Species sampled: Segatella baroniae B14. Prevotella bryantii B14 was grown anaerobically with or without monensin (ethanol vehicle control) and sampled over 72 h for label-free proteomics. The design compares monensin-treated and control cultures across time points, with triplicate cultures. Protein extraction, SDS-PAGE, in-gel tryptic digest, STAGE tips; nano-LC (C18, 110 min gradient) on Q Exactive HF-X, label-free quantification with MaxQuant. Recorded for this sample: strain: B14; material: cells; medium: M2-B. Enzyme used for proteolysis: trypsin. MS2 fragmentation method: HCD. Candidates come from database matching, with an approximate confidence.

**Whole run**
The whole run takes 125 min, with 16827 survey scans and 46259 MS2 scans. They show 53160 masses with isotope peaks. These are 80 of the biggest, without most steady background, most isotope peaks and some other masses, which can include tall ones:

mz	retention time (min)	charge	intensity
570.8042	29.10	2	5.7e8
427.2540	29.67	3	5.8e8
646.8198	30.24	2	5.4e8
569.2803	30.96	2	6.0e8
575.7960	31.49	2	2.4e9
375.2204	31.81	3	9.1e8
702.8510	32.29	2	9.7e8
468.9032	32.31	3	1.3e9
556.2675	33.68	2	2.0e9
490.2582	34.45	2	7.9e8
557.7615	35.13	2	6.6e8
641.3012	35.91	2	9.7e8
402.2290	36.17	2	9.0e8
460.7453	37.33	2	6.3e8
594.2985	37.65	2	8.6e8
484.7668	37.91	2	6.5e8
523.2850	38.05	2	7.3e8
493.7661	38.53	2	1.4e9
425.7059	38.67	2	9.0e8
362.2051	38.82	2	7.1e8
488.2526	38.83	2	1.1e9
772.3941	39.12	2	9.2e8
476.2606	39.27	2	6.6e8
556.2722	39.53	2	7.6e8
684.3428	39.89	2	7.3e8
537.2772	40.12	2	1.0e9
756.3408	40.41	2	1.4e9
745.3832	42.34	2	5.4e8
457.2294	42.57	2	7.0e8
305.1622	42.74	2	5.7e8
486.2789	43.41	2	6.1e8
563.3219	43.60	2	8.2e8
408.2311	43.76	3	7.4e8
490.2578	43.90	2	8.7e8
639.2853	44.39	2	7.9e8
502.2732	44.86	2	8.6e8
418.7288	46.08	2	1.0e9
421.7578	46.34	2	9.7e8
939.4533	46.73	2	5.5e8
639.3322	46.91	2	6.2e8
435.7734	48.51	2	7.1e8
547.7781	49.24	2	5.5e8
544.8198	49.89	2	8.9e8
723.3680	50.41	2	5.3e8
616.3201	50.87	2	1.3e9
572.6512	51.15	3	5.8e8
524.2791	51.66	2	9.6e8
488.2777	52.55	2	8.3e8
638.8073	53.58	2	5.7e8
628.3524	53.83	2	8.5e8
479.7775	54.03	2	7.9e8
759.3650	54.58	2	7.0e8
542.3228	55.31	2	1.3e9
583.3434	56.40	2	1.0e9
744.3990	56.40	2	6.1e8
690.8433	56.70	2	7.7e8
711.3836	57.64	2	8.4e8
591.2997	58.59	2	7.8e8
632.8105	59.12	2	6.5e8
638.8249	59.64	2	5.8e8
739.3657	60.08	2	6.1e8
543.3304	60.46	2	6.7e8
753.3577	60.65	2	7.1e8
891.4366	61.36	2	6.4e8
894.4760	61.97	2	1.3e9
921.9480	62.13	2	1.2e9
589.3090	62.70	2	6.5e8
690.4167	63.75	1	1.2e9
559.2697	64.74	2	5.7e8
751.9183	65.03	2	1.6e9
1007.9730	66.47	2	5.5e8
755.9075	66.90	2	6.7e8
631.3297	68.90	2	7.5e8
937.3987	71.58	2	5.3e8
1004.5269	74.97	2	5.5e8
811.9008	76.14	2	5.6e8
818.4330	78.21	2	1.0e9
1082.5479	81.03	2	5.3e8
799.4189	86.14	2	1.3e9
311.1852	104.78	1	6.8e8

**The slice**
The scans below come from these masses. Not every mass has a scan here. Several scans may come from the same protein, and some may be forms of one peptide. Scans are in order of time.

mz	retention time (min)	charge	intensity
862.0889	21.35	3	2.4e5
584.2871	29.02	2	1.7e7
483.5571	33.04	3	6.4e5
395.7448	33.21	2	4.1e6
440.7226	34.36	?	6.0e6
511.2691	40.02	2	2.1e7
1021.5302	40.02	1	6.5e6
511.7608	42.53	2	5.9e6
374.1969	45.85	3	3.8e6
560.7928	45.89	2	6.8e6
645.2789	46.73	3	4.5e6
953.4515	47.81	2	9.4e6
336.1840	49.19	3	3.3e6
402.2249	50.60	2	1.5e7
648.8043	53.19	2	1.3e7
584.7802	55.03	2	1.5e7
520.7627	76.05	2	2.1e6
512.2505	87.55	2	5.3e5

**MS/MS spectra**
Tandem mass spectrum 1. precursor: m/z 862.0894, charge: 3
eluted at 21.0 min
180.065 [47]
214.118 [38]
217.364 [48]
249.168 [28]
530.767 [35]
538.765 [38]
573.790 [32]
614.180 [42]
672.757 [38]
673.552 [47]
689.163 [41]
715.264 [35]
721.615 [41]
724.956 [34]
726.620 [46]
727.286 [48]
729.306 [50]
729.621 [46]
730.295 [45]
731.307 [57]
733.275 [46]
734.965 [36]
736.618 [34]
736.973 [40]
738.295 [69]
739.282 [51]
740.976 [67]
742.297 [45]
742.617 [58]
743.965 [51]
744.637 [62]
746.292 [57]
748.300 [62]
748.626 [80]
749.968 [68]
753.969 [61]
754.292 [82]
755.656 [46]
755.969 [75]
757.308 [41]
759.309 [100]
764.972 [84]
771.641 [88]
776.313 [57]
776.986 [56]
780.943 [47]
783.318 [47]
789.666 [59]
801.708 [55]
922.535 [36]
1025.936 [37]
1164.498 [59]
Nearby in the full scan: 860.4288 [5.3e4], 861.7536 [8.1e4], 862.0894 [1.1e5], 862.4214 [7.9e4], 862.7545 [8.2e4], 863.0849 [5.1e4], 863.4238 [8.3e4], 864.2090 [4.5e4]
Ions assigned: nothing assigned
ID: no peptide assigned

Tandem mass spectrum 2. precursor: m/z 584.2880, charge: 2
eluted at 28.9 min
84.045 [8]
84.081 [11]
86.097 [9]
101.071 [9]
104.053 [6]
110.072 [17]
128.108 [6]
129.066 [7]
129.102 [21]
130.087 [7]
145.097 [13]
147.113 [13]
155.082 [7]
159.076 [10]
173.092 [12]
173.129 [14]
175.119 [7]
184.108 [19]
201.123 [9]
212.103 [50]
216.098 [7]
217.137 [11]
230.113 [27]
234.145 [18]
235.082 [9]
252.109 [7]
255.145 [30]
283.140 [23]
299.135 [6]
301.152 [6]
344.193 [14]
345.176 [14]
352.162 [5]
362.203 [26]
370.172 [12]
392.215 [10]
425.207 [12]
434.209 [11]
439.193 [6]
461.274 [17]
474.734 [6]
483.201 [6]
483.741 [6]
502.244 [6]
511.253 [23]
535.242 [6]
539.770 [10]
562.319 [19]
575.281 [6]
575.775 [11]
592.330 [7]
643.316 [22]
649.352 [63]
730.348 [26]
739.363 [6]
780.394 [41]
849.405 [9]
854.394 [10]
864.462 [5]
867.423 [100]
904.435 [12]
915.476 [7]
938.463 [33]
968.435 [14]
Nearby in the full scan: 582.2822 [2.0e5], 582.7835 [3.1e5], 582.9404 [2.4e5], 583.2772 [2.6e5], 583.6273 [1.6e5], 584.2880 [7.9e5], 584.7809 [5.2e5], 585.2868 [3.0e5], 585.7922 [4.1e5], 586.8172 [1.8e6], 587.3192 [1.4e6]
Ions assigned:
  867.423 y8
  649.352 y6
  212.103 b3-H2O
  780.394 y7
  938.463 y9
  230.113 b3
  362.203 y3
  283.140 b4-H2O
  511.253 y10-H2O 2+
  129.102 y1-H2O
  562.319 y5
  234.145 y2
  461.274 y4
  344.193 y3-H2O
  345.176 y3-NH3
  147.113 y1
  145.097 int. TA-CO
  173.092 int. TA
  370.172 b5-H2O
  425.207 y8-H2O 2+
  84.081 immonium K-NH3
  575.775 parent-NH3 2+
  159.076 int. GT
  539.770 y11-H2O 2+
  101.071 a2
  849.405 y8-H2O
  84.045 immonium Q-NH3
  129.066 b2
  130.087 y1-NH3
  155.082 int. TA-H2O
  216.098 int. QS
  575.281 parent-H2O 2+
  104.053 immonium M
  301.152 b4
ID: AGTASMSTVQSK
Conf.: 0.99
Protein: DUF3108 domain-containing protein (PBR_0088, D8DXQ5, Segatella baroniae)
Probable second peptide in the scan: VTNDM[+15.9949]SLGSTK [z=2] - b2 201.123, y4 392.215, y6 592.330, y7 739.363, y8 854.394, y9 968.435

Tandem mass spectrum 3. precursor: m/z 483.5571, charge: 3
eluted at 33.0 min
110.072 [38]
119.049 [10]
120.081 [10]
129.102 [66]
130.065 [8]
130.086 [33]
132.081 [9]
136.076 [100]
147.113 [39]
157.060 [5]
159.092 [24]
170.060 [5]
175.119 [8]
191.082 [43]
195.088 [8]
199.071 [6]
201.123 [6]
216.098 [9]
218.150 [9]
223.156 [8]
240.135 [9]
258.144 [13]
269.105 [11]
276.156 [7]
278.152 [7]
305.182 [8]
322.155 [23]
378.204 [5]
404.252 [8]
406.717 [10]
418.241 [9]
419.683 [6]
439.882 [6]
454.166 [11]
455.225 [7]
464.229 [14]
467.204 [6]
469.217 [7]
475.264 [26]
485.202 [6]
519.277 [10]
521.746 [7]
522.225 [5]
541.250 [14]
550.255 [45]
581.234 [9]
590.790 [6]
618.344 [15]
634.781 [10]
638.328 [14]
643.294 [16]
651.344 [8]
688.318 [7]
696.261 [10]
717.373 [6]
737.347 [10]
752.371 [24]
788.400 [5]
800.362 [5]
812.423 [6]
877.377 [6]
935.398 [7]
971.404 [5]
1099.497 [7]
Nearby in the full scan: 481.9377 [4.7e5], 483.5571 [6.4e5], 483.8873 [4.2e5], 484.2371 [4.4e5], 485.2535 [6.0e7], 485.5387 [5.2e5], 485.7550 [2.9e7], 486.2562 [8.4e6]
Ions assigned:
  136.076 immonium Y
  129.102 y1-H2O
  550.255 y10 2+
  147.113 y1
  110.072 immonium H
  130.086 y1-NH3
  159.092 immonium W
  322.155 a2
  643.294 y11 2+
  618.344 y5
  541.250 y10-H2O 2+
  464.229 y8 2+
  258.144 y2-H2O
  519.277 y4
  634.781 y11-NH3 2+
  406.717 y7 2+
  404.252 y3
  195.088 int. GH
  455.225 y8-H2O 2+
  1099.497 y10
  276.156 y2
  521.746 y9 2+
  812.423 y7
  378.204 y6 2+
ID: YWGDDGHVDKEK
Conf.: 0.90
Protein: DUF3108 domain-containing protein (PBR_0088, D8DXQ5, Segatella baroniae)

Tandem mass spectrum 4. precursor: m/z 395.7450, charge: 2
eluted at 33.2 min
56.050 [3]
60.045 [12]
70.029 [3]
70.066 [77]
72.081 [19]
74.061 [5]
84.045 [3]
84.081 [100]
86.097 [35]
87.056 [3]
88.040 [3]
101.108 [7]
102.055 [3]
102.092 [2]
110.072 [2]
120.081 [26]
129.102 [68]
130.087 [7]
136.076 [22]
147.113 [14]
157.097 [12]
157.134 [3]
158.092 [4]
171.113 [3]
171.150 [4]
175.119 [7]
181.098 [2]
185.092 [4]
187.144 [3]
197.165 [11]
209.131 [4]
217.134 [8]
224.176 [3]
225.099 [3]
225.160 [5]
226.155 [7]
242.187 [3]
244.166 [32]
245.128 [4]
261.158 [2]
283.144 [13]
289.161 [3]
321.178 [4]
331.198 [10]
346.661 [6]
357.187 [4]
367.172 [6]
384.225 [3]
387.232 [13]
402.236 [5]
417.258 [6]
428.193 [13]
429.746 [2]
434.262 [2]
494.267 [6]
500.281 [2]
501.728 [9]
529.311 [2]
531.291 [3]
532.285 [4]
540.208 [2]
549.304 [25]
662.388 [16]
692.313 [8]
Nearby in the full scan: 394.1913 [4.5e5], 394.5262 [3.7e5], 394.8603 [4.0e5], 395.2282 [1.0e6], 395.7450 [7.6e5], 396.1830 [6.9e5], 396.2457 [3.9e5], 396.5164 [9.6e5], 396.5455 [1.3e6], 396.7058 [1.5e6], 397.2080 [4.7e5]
Ions assigned:
  84.081 immonium K-NH3
  70.066 immonium P
  129.102 y1-H2O
  86.097 immonium L/I
  244.166 y2
  120.081 immonium F
  549.304 y5
  662.388 y6
  147.113 y1
  387.232 parent-NH3 2+
  60.045 immonium S
  157.097 int. SP-CO
  331.198 y3
  226.155 y2-H2O
  101.108 a1
  130.087 y1-NH3
  402.236 y4
  225.160 b2-NH3
  185.092 int. SP
  384.225 y4-H2O
  531.291 y5-H2O
  242.187 b2
  224.176 b2-H2O
  261.158 int. LF
  529.311 b5-H2O
ID: KLFASPK
Conf.: 0.99
Protein: Glycosyl hydrolase, family 2 (PBR_0787, D8E0G2, Segatella baroniae)

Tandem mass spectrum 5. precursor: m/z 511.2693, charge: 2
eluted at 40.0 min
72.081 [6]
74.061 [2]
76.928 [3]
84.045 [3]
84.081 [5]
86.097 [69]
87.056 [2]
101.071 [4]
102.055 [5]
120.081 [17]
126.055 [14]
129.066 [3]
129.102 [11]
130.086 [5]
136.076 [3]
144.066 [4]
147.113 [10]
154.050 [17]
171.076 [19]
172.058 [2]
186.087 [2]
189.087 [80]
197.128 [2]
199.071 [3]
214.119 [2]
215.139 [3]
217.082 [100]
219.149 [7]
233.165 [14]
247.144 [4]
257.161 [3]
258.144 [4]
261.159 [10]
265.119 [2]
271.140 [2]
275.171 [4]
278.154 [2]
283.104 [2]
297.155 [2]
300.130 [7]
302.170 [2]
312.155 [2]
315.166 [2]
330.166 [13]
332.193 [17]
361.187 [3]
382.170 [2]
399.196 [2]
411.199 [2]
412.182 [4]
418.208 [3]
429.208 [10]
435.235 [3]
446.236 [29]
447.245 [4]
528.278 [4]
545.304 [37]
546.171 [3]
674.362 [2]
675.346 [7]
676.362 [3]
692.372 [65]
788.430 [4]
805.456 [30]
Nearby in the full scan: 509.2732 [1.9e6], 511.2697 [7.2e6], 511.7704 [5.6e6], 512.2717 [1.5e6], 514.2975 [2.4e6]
Ions assigned:
  217.082 b2
  189.087 a2
  86.097 immonium L/I
  692.372 y6
  545.304 y5
  805.456 y7
  446.236 y4
  120.081 immonium F
  332.193 y3
  233.165 int. IF-CO
  330.166 b3
  129.102 y1-H2O
  261.159 int. IF
  429.208 y4-NH3
  147.113 y1
  300.130 int. NGQ
  675.346 y6-NH3
  219.149 int. FV-CO
  72.081 immonium V
  84.081 immonium K-NH3
  102.055 immonium E
  130.086 y1-NH3
  528.278 y5-NH3
  258.144 y2-NH3
  247.144 int. FV
  788.430 y7-NH3
  101.071 immonium Q
  275.171 y2
  84.045 immonium E-H2O
  257.161 y2-H2O
  418.208 int. FVNG
  199.071 b2-H2O
  361.187 int. FVN
  312.155 b3-H2O
  214.119 int. VN
  87.056 immonium N
  271.140 int. VNG
  315.166 y3-NH3
  186.087 int. GQ
  399.196 int. VNGQ
  302.170 a3
ID: SEIFVNGQK
Conf.: 0.99
Protein: Glycosyl hydrolase, family 2 (PBR_0787, D8E0G2, Segatella baroniae)

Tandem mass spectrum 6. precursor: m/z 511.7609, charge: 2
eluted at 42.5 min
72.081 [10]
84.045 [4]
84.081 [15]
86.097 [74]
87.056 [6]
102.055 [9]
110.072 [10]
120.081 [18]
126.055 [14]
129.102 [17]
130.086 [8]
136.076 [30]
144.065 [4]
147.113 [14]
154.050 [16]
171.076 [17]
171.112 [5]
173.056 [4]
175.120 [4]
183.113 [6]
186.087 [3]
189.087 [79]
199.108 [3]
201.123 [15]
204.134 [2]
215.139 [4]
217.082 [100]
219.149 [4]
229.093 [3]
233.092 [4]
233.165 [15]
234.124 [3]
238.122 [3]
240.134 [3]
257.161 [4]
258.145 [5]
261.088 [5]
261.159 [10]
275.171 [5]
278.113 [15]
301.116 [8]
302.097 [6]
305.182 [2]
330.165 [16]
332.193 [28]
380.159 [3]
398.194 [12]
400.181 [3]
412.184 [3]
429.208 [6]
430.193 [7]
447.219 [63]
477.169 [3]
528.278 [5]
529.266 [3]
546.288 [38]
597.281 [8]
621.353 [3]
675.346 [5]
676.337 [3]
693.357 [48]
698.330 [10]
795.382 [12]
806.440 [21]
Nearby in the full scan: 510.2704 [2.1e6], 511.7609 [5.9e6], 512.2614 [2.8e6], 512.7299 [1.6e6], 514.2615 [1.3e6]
Compared with scan 5, this peptide measures about 0.98 Da heavier. Recurring here: that scan's b2, b3, y1, y2 and y3. Moved by the same mass: that scan's y4 to 447.219, y5 to 546.288, y6 to 693.357, y7 to 806.440.
Ions assigned:
  217.082 b2
  189.087 a2
  86.097 immonium L/I
  447.219 y4
  693.357 y6
  546.288 y5
  332.193 y3
  806.440 y7
  120.081 immonium F
  129.102 y1-H2O
  330.165 b3
  233.165 int. IF-CO
  84.081 immonium K-NH3
  147.113 y1
  261.159 int. IF
  72.081 immonium V
  102.055 immonium E
  301.116 int. N[+0.9840]GQ
  130.086 y1-NH3
  430.193 y4-NH3
  429.208 y4-H2O
  258.145 y2-NH3
  275.171 y2
  173.056 int. N[+0.9840]G
  84.045 immonium E-H2O
  257.161 y2-H2O
  529.266 y5-NH3
  186.087 int. GQ
  400.181 int. VN[+0.9840]GQ
ID: SEIFVN[+0.9840]GQK
Conf.: 0.99
Protein: Glycosyl hydrolase, family 2 (PBR_0787, D8E0G2, Segatella baroniae)

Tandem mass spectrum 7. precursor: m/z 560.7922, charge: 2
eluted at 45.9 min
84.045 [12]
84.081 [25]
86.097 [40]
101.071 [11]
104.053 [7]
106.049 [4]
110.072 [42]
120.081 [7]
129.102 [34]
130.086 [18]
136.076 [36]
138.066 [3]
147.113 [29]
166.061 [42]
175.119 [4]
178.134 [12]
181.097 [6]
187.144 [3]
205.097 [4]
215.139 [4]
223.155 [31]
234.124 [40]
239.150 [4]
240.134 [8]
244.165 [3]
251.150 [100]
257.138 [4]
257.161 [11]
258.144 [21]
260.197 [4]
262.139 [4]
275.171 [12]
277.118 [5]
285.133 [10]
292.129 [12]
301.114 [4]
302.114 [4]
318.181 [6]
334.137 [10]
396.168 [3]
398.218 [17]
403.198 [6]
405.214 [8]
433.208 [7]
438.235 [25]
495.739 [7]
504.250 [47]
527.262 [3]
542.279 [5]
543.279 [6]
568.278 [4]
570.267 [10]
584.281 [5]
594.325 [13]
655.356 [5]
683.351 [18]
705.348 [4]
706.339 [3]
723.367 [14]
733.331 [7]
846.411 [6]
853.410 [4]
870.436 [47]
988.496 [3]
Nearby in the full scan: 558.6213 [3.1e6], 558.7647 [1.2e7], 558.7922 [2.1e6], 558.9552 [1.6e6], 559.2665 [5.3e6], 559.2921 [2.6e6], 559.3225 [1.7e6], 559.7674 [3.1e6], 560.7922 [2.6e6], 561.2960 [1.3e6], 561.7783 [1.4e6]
Ions assigned:
  251.150 b2
  870.436 y7
  504.250 y8 2+
  110.072 immonium H
  86.097 immonium L/I
  136.076 immonium Y
  129.102 y1-H2O
  223.155 a2
  147.113 y1
  84.081 immonium K-NH3
  438.235 y3
  258.144 y2-NH3
  683.351 b6
  130.086 y1-NH3
  398.218 b3
  723.367 y6
  594.325 y5
  292.129 int. YQ
  275.171 y2
  84.045 immonium E-H2O
  257.161 y2-H2O
  101.071 immonium Q
  334.137 int. FEG
  285.133 int. HF
  120.081 immonium F
  433.208 int. FEGV
  495.739 y8-NH3 2+
  846.411 b7
  655.356 a6
  584.281 b5
  277.118 int. FE
  853.410 y7-NH3
  257.138 int. HF-CO
  527.262 b4
  706.339 y6-NH3
ID: LHFEGVYQK
Conf.: 0.99
Protein: Glycosyl hydrolase, family 2 (PBR_0787, D8E0G2, Segatella baroniae)

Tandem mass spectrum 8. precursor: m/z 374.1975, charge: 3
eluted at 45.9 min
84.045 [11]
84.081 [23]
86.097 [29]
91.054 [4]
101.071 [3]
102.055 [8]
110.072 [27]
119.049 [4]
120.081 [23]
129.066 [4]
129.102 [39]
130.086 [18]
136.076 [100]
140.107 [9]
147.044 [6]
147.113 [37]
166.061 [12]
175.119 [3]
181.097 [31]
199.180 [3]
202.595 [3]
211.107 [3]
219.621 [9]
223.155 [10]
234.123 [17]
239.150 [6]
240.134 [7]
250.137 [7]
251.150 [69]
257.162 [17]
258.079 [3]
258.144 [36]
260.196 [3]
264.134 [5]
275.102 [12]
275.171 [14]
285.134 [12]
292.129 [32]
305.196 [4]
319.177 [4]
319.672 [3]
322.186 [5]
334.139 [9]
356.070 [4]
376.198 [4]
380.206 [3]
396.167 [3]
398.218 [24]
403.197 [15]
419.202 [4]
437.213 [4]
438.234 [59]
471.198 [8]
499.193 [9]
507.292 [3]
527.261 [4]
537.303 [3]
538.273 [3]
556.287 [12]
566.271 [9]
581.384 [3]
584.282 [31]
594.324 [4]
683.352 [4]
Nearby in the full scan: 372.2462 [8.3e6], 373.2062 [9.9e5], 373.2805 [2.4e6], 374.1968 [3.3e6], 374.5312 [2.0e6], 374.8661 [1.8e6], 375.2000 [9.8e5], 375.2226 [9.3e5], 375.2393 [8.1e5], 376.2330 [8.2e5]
The same neutral mass as scan 7, at another charge and at about the same time. The peaks in common include scan 7's b3, b4, b5, b6, y1, y2, y3 and y5.
Ions assigned:
  136.076 immonium Y
  251.150 b2
  438.234 y3
  129.102 y1-H2O
  147.113 y1
  258.144 y2-NH3
  292.129 int. YQ
  584.282 b5
  86.097 immonium L/I
  110.072 immonium H
  398.218 b3
  84.081 immonium K-NH3
  120.081 immonium F
  130.086 y1-NH3
  257.162 y2-H2O
  275.171 y2
  556.287 a5
  285.134 int. HF
  84.045 immonium E-H2O
  223.155 a2
  334.139 int. FEG
  219.621 y3 2+
  566.271 b5-H2O
  102.055 immonium E
  471.198 int. HFEG
  264.134 b4 2+
  594.324 y5
  527.261 b4
  683.352 b6
  537.303 y4
  101.071 immonium Q
  380.206 b3-H2O
  211.107 y3-NH3 2+
ID: LHFEGVYQK
Conf.: 0.99
Protein: Glycosyl hydrolase, family 2 (PBR_0787, D8E0G2, Segatella baroniae)

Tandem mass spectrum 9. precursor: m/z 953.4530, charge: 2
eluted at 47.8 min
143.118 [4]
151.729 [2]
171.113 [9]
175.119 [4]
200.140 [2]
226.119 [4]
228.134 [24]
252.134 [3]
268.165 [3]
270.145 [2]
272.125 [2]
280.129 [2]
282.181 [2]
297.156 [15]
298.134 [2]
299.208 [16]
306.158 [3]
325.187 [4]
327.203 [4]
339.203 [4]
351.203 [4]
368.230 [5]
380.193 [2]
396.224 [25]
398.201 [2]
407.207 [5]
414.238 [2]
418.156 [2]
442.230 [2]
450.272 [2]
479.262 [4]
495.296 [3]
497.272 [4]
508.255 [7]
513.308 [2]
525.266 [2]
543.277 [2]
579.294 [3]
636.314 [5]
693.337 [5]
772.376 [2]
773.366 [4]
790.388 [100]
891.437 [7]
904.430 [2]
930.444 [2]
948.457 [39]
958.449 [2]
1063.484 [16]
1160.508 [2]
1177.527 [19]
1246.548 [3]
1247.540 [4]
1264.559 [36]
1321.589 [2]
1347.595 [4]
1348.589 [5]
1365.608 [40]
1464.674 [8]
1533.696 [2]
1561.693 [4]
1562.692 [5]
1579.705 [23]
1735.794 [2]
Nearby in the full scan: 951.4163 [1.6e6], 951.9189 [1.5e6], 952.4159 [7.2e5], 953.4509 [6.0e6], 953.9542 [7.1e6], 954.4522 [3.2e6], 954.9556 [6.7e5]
Ions assigned: nothing assigned
ID: unidentified

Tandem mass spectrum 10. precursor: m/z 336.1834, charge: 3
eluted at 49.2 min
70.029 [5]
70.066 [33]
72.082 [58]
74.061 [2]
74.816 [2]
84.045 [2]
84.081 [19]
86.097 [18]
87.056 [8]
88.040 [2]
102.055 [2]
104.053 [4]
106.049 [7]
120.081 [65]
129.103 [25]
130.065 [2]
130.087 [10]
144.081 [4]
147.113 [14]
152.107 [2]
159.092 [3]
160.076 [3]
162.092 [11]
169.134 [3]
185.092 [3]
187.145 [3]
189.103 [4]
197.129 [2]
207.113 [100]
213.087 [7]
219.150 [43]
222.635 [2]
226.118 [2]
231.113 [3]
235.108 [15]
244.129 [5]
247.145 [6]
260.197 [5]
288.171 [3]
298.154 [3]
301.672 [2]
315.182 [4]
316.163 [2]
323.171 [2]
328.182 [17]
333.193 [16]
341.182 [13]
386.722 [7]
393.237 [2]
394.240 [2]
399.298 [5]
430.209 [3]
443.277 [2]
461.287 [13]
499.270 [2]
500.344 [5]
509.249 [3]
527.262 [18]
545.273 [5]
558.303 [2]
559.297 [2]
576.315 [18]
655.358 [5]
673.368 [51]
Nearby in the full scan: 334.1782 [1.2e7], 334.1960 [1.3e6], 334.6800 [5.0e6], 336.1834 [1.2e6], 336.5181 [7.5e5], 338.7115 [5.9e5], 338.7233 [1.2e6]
Ions assigned:
  207.113 a2
  120.081 immonium F
  72.082 immonium V
  673.368 y5
  219.150 int. FV-CO
  70.066 immonium P
  129.103 y1-H2O
  84.081 immonium K-NH3
  576.315 y4
  527.262 int. PDKW
  328.182 y5-H2O 2+
  333.193 y2
  235.108 b2
  147.113 y1
  461.287 y3
  341.182 int. PDK
  130.087 y1-NH3
  386.722 y6 2+
  213.087 int. PD
  247.145 int. FV
  244.129 int. DK
  655.358 y5-H2O
  315.182 y2-H2O
  159.092 immonium W
  169.134 int. VP-CO
  185.092 int. PD-CO
  430.209 int. DKW
  316.163 b3-H2O
  558.303 y4-H2O
  197.129 int. VP
  74.061 y1 2+
  443.277 y3-H2O
  222.635 y3-NH3 2+
  88.040 immonium D
ID: SFVPDKWK
Conf.: 0.99
Protein: DUF3108 domain-containing protein (PBR_0088, D8DXQ5, Segatella baroniae)

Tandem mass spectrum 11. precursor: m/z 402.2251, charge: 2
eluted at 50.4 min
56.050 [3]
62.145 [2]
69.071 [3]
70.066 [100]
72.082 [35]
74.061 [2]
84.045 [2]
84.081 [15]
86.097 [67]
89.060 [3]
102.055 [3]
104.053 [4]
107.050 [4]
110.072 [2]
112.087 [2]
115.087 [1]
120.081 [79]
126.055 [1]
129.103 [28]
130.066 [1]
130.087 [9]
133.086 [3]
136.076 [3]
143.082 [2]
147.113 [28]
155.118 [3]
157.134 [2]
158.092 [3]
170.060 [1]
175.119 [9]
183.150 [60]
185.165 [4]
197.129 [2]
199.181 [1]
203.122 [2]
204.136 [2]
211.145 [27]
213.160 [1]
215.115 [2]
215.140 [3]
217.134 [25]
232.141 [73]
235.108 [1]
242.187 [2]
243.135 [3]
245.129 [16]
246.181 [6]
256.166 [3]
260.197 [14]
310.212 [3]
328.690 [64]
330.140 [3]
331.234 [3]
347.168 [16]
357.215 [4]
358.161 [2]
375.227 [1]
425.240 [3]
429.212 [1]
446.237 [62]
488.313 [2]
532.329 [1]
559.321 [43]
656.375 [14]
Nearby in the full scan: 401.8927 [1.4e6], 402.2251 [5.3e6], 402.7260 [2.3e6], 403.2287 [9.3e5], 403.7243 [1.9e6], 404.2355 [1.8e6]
Ions assigned:
  70.066 immonium P
  120.081 immonium F
  232.141 y2
  86.097 immonium L/I
  328.690 y6 2+
  446.237 y4
  183.150 int. PI-CO
  559.321 y5
  72.082 immonium V
  211.145 int. PI
  217.134 a2
  245.129 b2
  347.168 y3
  656.375 y6
  175.119 y1
  185.165 int. IV-CO
  425.240 int. PIVD
  330.140 y3-NH3
  158.092 y1-NH3
  310.212 int. PIV
  215.115 y2-NH3
  112.087 immonium R-NH3
  213.160 int. IV
  429.212 y4-NH3
ID: FPIVDGR
Conf.: 0.99
Protein: DUF3108 domain-containing protein (PBR_0088, D8DXQ5, Segatella baroniae)

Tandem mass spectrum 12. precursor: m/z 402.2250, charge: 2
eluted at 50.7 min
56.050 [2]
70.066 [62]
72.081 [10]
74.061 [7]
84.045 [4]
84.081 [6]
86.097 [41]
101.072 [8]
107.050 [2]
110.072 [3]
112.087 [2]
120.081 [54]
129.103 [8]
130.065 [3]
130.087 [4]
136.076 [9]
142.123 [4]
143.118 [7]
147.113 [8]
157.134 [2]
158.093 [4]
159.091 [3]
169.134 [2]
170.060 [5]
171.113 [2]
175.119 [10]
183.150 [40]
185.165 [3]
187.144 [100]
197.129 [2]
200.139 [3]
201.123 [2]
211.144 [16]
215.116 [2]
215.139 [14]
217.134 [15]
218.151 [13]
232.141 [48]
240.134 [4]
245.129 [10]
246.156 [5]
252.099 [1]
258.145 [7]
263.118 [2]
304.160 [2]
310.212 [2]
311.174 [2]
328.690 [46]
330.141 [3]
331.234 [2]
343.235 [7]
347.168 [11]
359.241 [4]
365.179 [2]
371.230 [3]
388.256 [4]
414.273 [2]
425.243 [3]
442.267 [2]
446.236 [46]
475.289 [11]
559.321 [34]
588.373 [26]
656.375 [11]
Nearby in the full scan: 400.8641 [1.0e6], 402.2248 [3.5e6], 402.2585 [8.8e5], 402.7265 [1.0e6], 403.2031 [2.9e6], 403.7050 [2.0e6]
Same precursor as scan 11 and at about the same time. Recurring here: that scan's b2, y1, y2, y3, y4, y5, y6 and y6 2+.
Ions assigned:
  70.066 immonium P
  120.081 immonium F
  232.141 y2
  446.236 y4
  328.690 y6 2+
  86.097 immonium L/I
  183.150 int. PI-CO
  559.321 y5
  211.144 int. PI
  217.134 a2
  656.375 y6
  347.168 y3
  175.119 y1
  72.081 immonium V
  245.129 b2
  158.093 y1-NH3
  425.243 int. PIVD
  330.141 y3-NH3
  112.087 immonium R-NH3
  215.116 y2-NH3
  310.212 int. PIV
ID: FPIVDGR
Conf.: 0.99
Protein: DUF3108 domain-containing protein (PBR_0088, D8DXQ5, Segatella baroniae)

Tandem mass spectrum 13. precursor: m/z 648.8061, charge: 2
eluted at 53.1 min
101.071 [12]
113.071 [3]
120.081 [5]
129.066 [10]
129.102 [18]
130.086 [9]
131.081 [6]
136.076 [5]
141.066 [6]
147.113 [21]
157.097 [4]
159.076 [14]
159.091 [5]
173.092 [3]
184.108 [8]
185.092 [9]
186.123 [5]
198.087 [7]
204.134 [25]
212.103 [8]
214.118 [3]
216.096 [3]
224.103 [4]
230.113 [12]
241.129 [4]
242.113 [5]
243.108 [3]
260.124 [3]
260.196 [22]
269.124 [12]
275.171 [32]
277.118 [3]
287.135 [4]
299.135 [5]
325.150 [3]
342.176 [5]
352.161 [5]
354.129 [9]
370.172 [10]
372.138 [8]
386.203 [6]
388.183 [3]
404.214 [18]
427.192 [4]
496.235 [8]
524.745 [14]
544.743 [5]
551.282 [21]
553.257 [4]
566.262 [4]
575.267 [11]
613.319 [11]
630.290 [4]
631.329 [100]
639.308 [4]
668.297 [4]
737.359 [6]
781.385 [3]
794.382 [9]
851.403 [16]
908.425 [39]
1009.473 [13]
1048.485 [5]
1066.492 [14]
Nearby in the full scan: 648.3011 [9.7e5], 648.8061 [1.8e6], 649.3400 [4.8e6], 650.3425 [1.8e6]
Ions assigned:
  908.425 y9
  275.171 y3
  204.134 y2
  551.282 y5
  147.113 y1
  404.214 y4
  129.102 y1-H2O
  851.403 y8
  159.076 int. TG
  524.745 y11-H2O 2+
  1066.492 y11
  1009.473 y10
  269.124 b4-H2O
  101.071 a2
  230.113 b3
  575.267 y12-H2O 2+
  129.066 b2
  370.172 b5-H2O
  794.382 y7
  130.086 y1-NH3
  496.235 y10-H2O 2+
  212.103 b3-H2O
  198.087 int. GTG-H2O
  737.359 y6
  131.081 int. TG-CO
  141.066 int. TG-H2O
  386.203 y4-H2O
  120.081 immonium F
  242.113 int. TGT-H2O
  186.123 y2-H2O
  159.091 immonium W
  1048.485 y11-H2O
  287.135 b4
  427.192 b6-H2O
  388.183 b5
  260.124 int. TGT
  277.118 int. FE
  216.096 int. GTG
  173.092 int. AT
ID: GATGTGGGWFEAGK isolated at M+1
Conf.: 0.99
Protein: Glycosyl hydrolase, family 2 (PBR_0787, D8E0G2, Segatella baroniae)

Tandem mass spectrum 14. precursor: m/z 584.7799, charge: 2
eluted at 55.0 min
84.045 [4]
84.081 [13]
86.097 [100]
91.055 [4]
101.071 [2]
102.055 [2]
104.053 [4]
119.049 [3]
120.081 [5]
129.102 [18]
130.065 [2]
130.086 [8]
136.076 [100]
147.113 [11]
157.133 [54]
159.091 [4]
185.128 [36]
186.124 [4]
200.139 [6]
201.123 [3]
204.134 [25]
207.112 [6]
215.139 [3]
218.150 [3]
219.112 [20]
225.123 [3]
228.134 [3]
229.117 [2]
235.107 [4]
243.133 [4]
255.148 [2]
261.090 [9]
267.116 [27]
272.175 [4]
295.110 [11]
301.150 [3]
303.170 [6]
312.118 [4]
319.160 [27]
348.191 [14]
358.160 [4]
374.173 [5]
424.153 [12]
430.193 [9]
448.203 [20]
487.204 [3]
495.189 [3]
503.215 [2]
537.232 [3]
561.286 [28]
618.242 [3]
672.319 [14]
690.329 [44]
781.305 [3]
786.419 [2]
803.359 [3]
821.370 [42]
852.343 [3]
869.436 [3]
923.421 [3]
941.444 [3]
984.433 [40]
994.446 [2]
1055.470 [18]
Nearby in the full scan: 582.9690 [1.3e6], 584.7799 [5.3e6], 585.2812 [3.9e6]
Ions assigned:
  136.076 immonium Y
  86.097 immonium L/I
  157.133 a2
  690.329 y6
  821.370 y7
  984.433 y8
  185.128 b2
  561.286 y5
  267.116 int. YM-CO
  319.160 y3
  204.134 y2
  448.203 y4
  1055.470 y9
  129.102 y1-H2O
  672.319 y6-H2O
  348.191 b3
  84.081 immonium K-NH3
  424.153 int. YME
  295.110 int. YM
  147.113 y1
  430.193 y4-H2O
  261.090 int. ME
  130.086 y1-NH3
  207.112 int. AY-CO
  374.173 int. MEL
  235.107 int. AY
  243.133 int. EL
  186.124 y2-H2O
  358.160 int. LED
  104.053 immonium M
  84.045 immonium E-H2O
  301.150 y3-H2O
  495.189 int. AYME
  487.204 int. ELED
  225.123 int. EL-H2O
  215.139 int. EL-CO
  803.359 y7-H2O
  102.055 immonium E
  503.215 int. MELE
ID: LAYMELEDGK
Conf.: 0.99
Protein: DUF3108 domain-containing protein (PBR_0088, D8DXQ5, Segatella baroniae)

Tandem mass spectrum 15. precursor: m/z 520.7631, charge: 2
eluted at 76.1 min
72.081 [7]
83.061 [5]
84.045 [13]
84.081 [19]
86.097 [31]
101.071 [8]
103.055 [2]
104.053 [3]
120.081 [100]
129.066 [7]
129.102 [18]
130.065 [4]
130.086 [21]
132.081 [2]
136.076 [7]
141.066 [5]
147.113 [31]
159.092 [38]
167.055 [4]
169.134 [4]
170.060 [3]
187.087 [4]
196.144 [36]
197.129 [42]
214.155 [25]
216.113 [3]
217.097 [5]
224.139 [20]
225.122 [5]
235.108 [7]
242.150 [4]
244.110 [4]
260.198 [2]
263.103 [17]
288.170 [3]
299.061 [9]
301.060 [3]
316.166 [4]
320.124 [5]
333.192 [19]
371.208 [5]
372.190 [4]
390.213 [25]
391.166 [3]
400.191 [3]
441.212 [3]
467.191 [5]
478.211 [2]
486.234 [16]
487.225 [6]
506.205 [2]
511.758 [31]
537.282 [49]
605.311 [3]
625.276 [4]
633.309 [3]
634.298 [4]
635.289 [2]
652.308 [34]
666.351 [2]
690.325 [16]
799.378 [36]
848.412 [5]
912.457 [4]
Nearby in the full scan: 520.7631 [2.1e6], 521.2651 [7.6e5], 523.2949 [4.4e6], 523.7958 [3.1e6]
Ions assigned:
  120.081 immonium F
  537.282 y4
  159.092 immonium W
  799.378 y6
  652.308 y5
  147.113 y1
  511.758 parent-H2O 2+
  86.097 immonium L/I
  214.155 a2
  390.213 y3
  130.086 y1-NH3
  224.139 b2-H2O
  333.192 y2
  84.081 immonium K-NH3
  129.102 y1-H2O
  263.103 int. FD
  690.325 b6-H2O
  486.234 b4-H2O
  84.045 immonium Q-NH3
  101.071 a1
  235.108 int. FD-CO
  225.122 b2-NH3
  467.191 int. FDFG
  320.124 int. DFG
  371.208 b3-H2O
  912.457 y7
  372.190 b3-NH3
  242.150 b2
  316.166 y2-NH3
  633.309 b5-H2O
  400.191 y6 2+
  506.205 int. DFGW
ID: QLFDFGWK
Conf.: 0.99
Protein: Glycosyl hydrolase, family 2 (PBR_0787, D8E0G2, Segatella baroniae)

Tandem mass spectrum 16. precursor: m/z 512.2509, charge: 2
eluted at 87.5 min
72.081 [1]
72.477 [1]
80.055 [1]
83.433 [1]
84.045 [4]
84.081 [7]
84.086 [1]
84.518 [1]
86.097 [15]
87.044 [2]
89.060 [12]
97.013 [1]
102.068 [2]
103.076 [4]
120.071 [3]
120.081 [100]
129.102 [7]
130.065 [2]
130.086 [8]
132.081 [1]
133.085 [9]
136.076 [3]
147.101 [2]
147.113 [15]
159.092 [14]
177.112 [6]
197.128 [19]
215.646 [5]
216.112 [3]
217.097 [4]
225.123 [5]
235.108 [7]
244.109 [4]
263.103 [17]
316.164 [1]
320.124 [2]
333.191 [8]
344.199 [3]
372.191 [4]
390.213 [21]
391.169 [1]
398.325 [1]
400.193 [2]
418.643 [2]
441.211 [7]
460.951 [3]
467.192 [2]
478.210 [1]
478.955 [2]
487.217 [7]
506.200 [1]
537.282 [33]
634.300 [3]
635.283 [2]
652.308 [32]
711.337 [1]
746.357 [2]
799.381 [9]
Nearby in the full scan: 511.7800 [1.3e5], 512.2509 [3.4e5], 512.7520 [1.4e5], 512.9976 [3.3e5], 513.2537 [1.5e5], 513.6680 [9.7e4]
Against scan 15, this peptide measures about 17.02 Da lighter. Recurring here: that scan's y1, y2, y3, y4, y5, y6 and y6 2+. Shifted by that mass: scan 15's b2 to 225.123.
Ions assigned:
  120.081 immonium F
  537.282 y4
  652.308 y5
  390.213 y3
  197.128 a2
  263.103 int. FD
  86.097 immonium L/I
  147.113 y1
  159.092 immonium W
  799.381 y6
  333.191 y2
  130.086 y1-NH3
  235.108 int. FD-CO
  129.102 y1-H2O
  84.081 immonium K-NH3
  487.217 b4
  225.123 b2
  372.191 b3
  244.109 int. GW
  84.045 a1
  216.112 int. GW-CO
  634.300 y5-H2O
  344.199 a3
  400.193 y6 2+
  320.124 int. DFG
  467.192 int. FDFG
  635.283 y5-NH3
  316.164 y2-NH3
  506.200 int. DFGW
ID: [-17.0265]-QLFDFGWK
Conf.: 0.99
Protein: Glycosyl hydrolase, family 2 (PBR_0787, D8E0G2, Segatella baroniae)

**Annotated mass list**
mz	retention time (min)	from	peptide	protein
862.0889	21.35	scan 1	not assigned	-
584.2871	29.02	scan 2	AGTASMSTVQSK	DUF3108 domain-containing protein (D8DXQ5)
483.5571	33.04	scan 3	YWGDDGHVDKEK	DUF3108 domain-containing protein (D8DXQ5)
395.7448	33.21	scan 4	KLFASPK	Glycosyl hydrolase, family 2 (D8E0G2)
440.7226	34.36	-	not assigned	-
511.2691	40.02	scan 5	SEIFVNGQK	Glycosyl hydrolase, family 2 (D8E0G2)
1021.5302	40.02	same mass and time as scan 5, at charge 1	SEIFVNGQK	Glycosyl hydrolase, family 2 (D8E0G2)
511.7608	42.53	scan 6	SEIFVN[+0.9840]GQK	Glycosyl hydrolase, family 2 (D8E0G2)
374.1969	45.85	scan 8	LHFEGVYQK	Glycosyl hydrolase, family 2 (D8E0G2)
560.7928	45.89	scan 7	LHFEGVYQK	Glycosyl hydrolase, family 2 (D8E0G2)
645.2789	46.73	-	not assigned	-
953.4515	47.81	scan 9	not assigned	-
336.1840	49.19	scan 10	SFVPDKWK	DUF3108 domain-containing protein (D8DXQ5)
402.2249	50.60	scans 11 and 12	FPIVDGR	DUF3108 domain-containing protein (D8DXQ5)
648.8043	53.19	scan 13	GATGTGGGWFEAGK isolated at M+1	Glycosyl hydrolase, family 2 (D8E0G2)
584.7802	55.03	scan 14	LAYMELEDGK	DUF3108 domain-containing protein (D8DXQ5)
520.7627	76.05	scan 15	QLFDFGWK	Glycosyl hydrolase, family 2 (D8E0G2)
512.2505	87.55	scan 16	[-17.0265]-QLFDFGWK	Glycosyl hydrolase, family 2 (D8E0G2)

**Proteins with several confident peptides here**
- Scans 2, 3, 10, 11, 12 and 14: 5 peptides of DUF3108 domain-containing protein (PBR_0088, D8DXQ5, Segatella baroniae). These scans cover residues 55-66, 139-150, 169-176, 183-189 and 217-226 of its 245 residues.
- Scans 4, 5, 6, 7, 8, 13, 15 and 16: 5 peptides of Glycosyl hydrolase, family 2 (PBR_0787, D8E0G2, Segatella baroniae). These scans cover residues 27-34, 61-74, 79-85 and 91-108 of its 769 residues.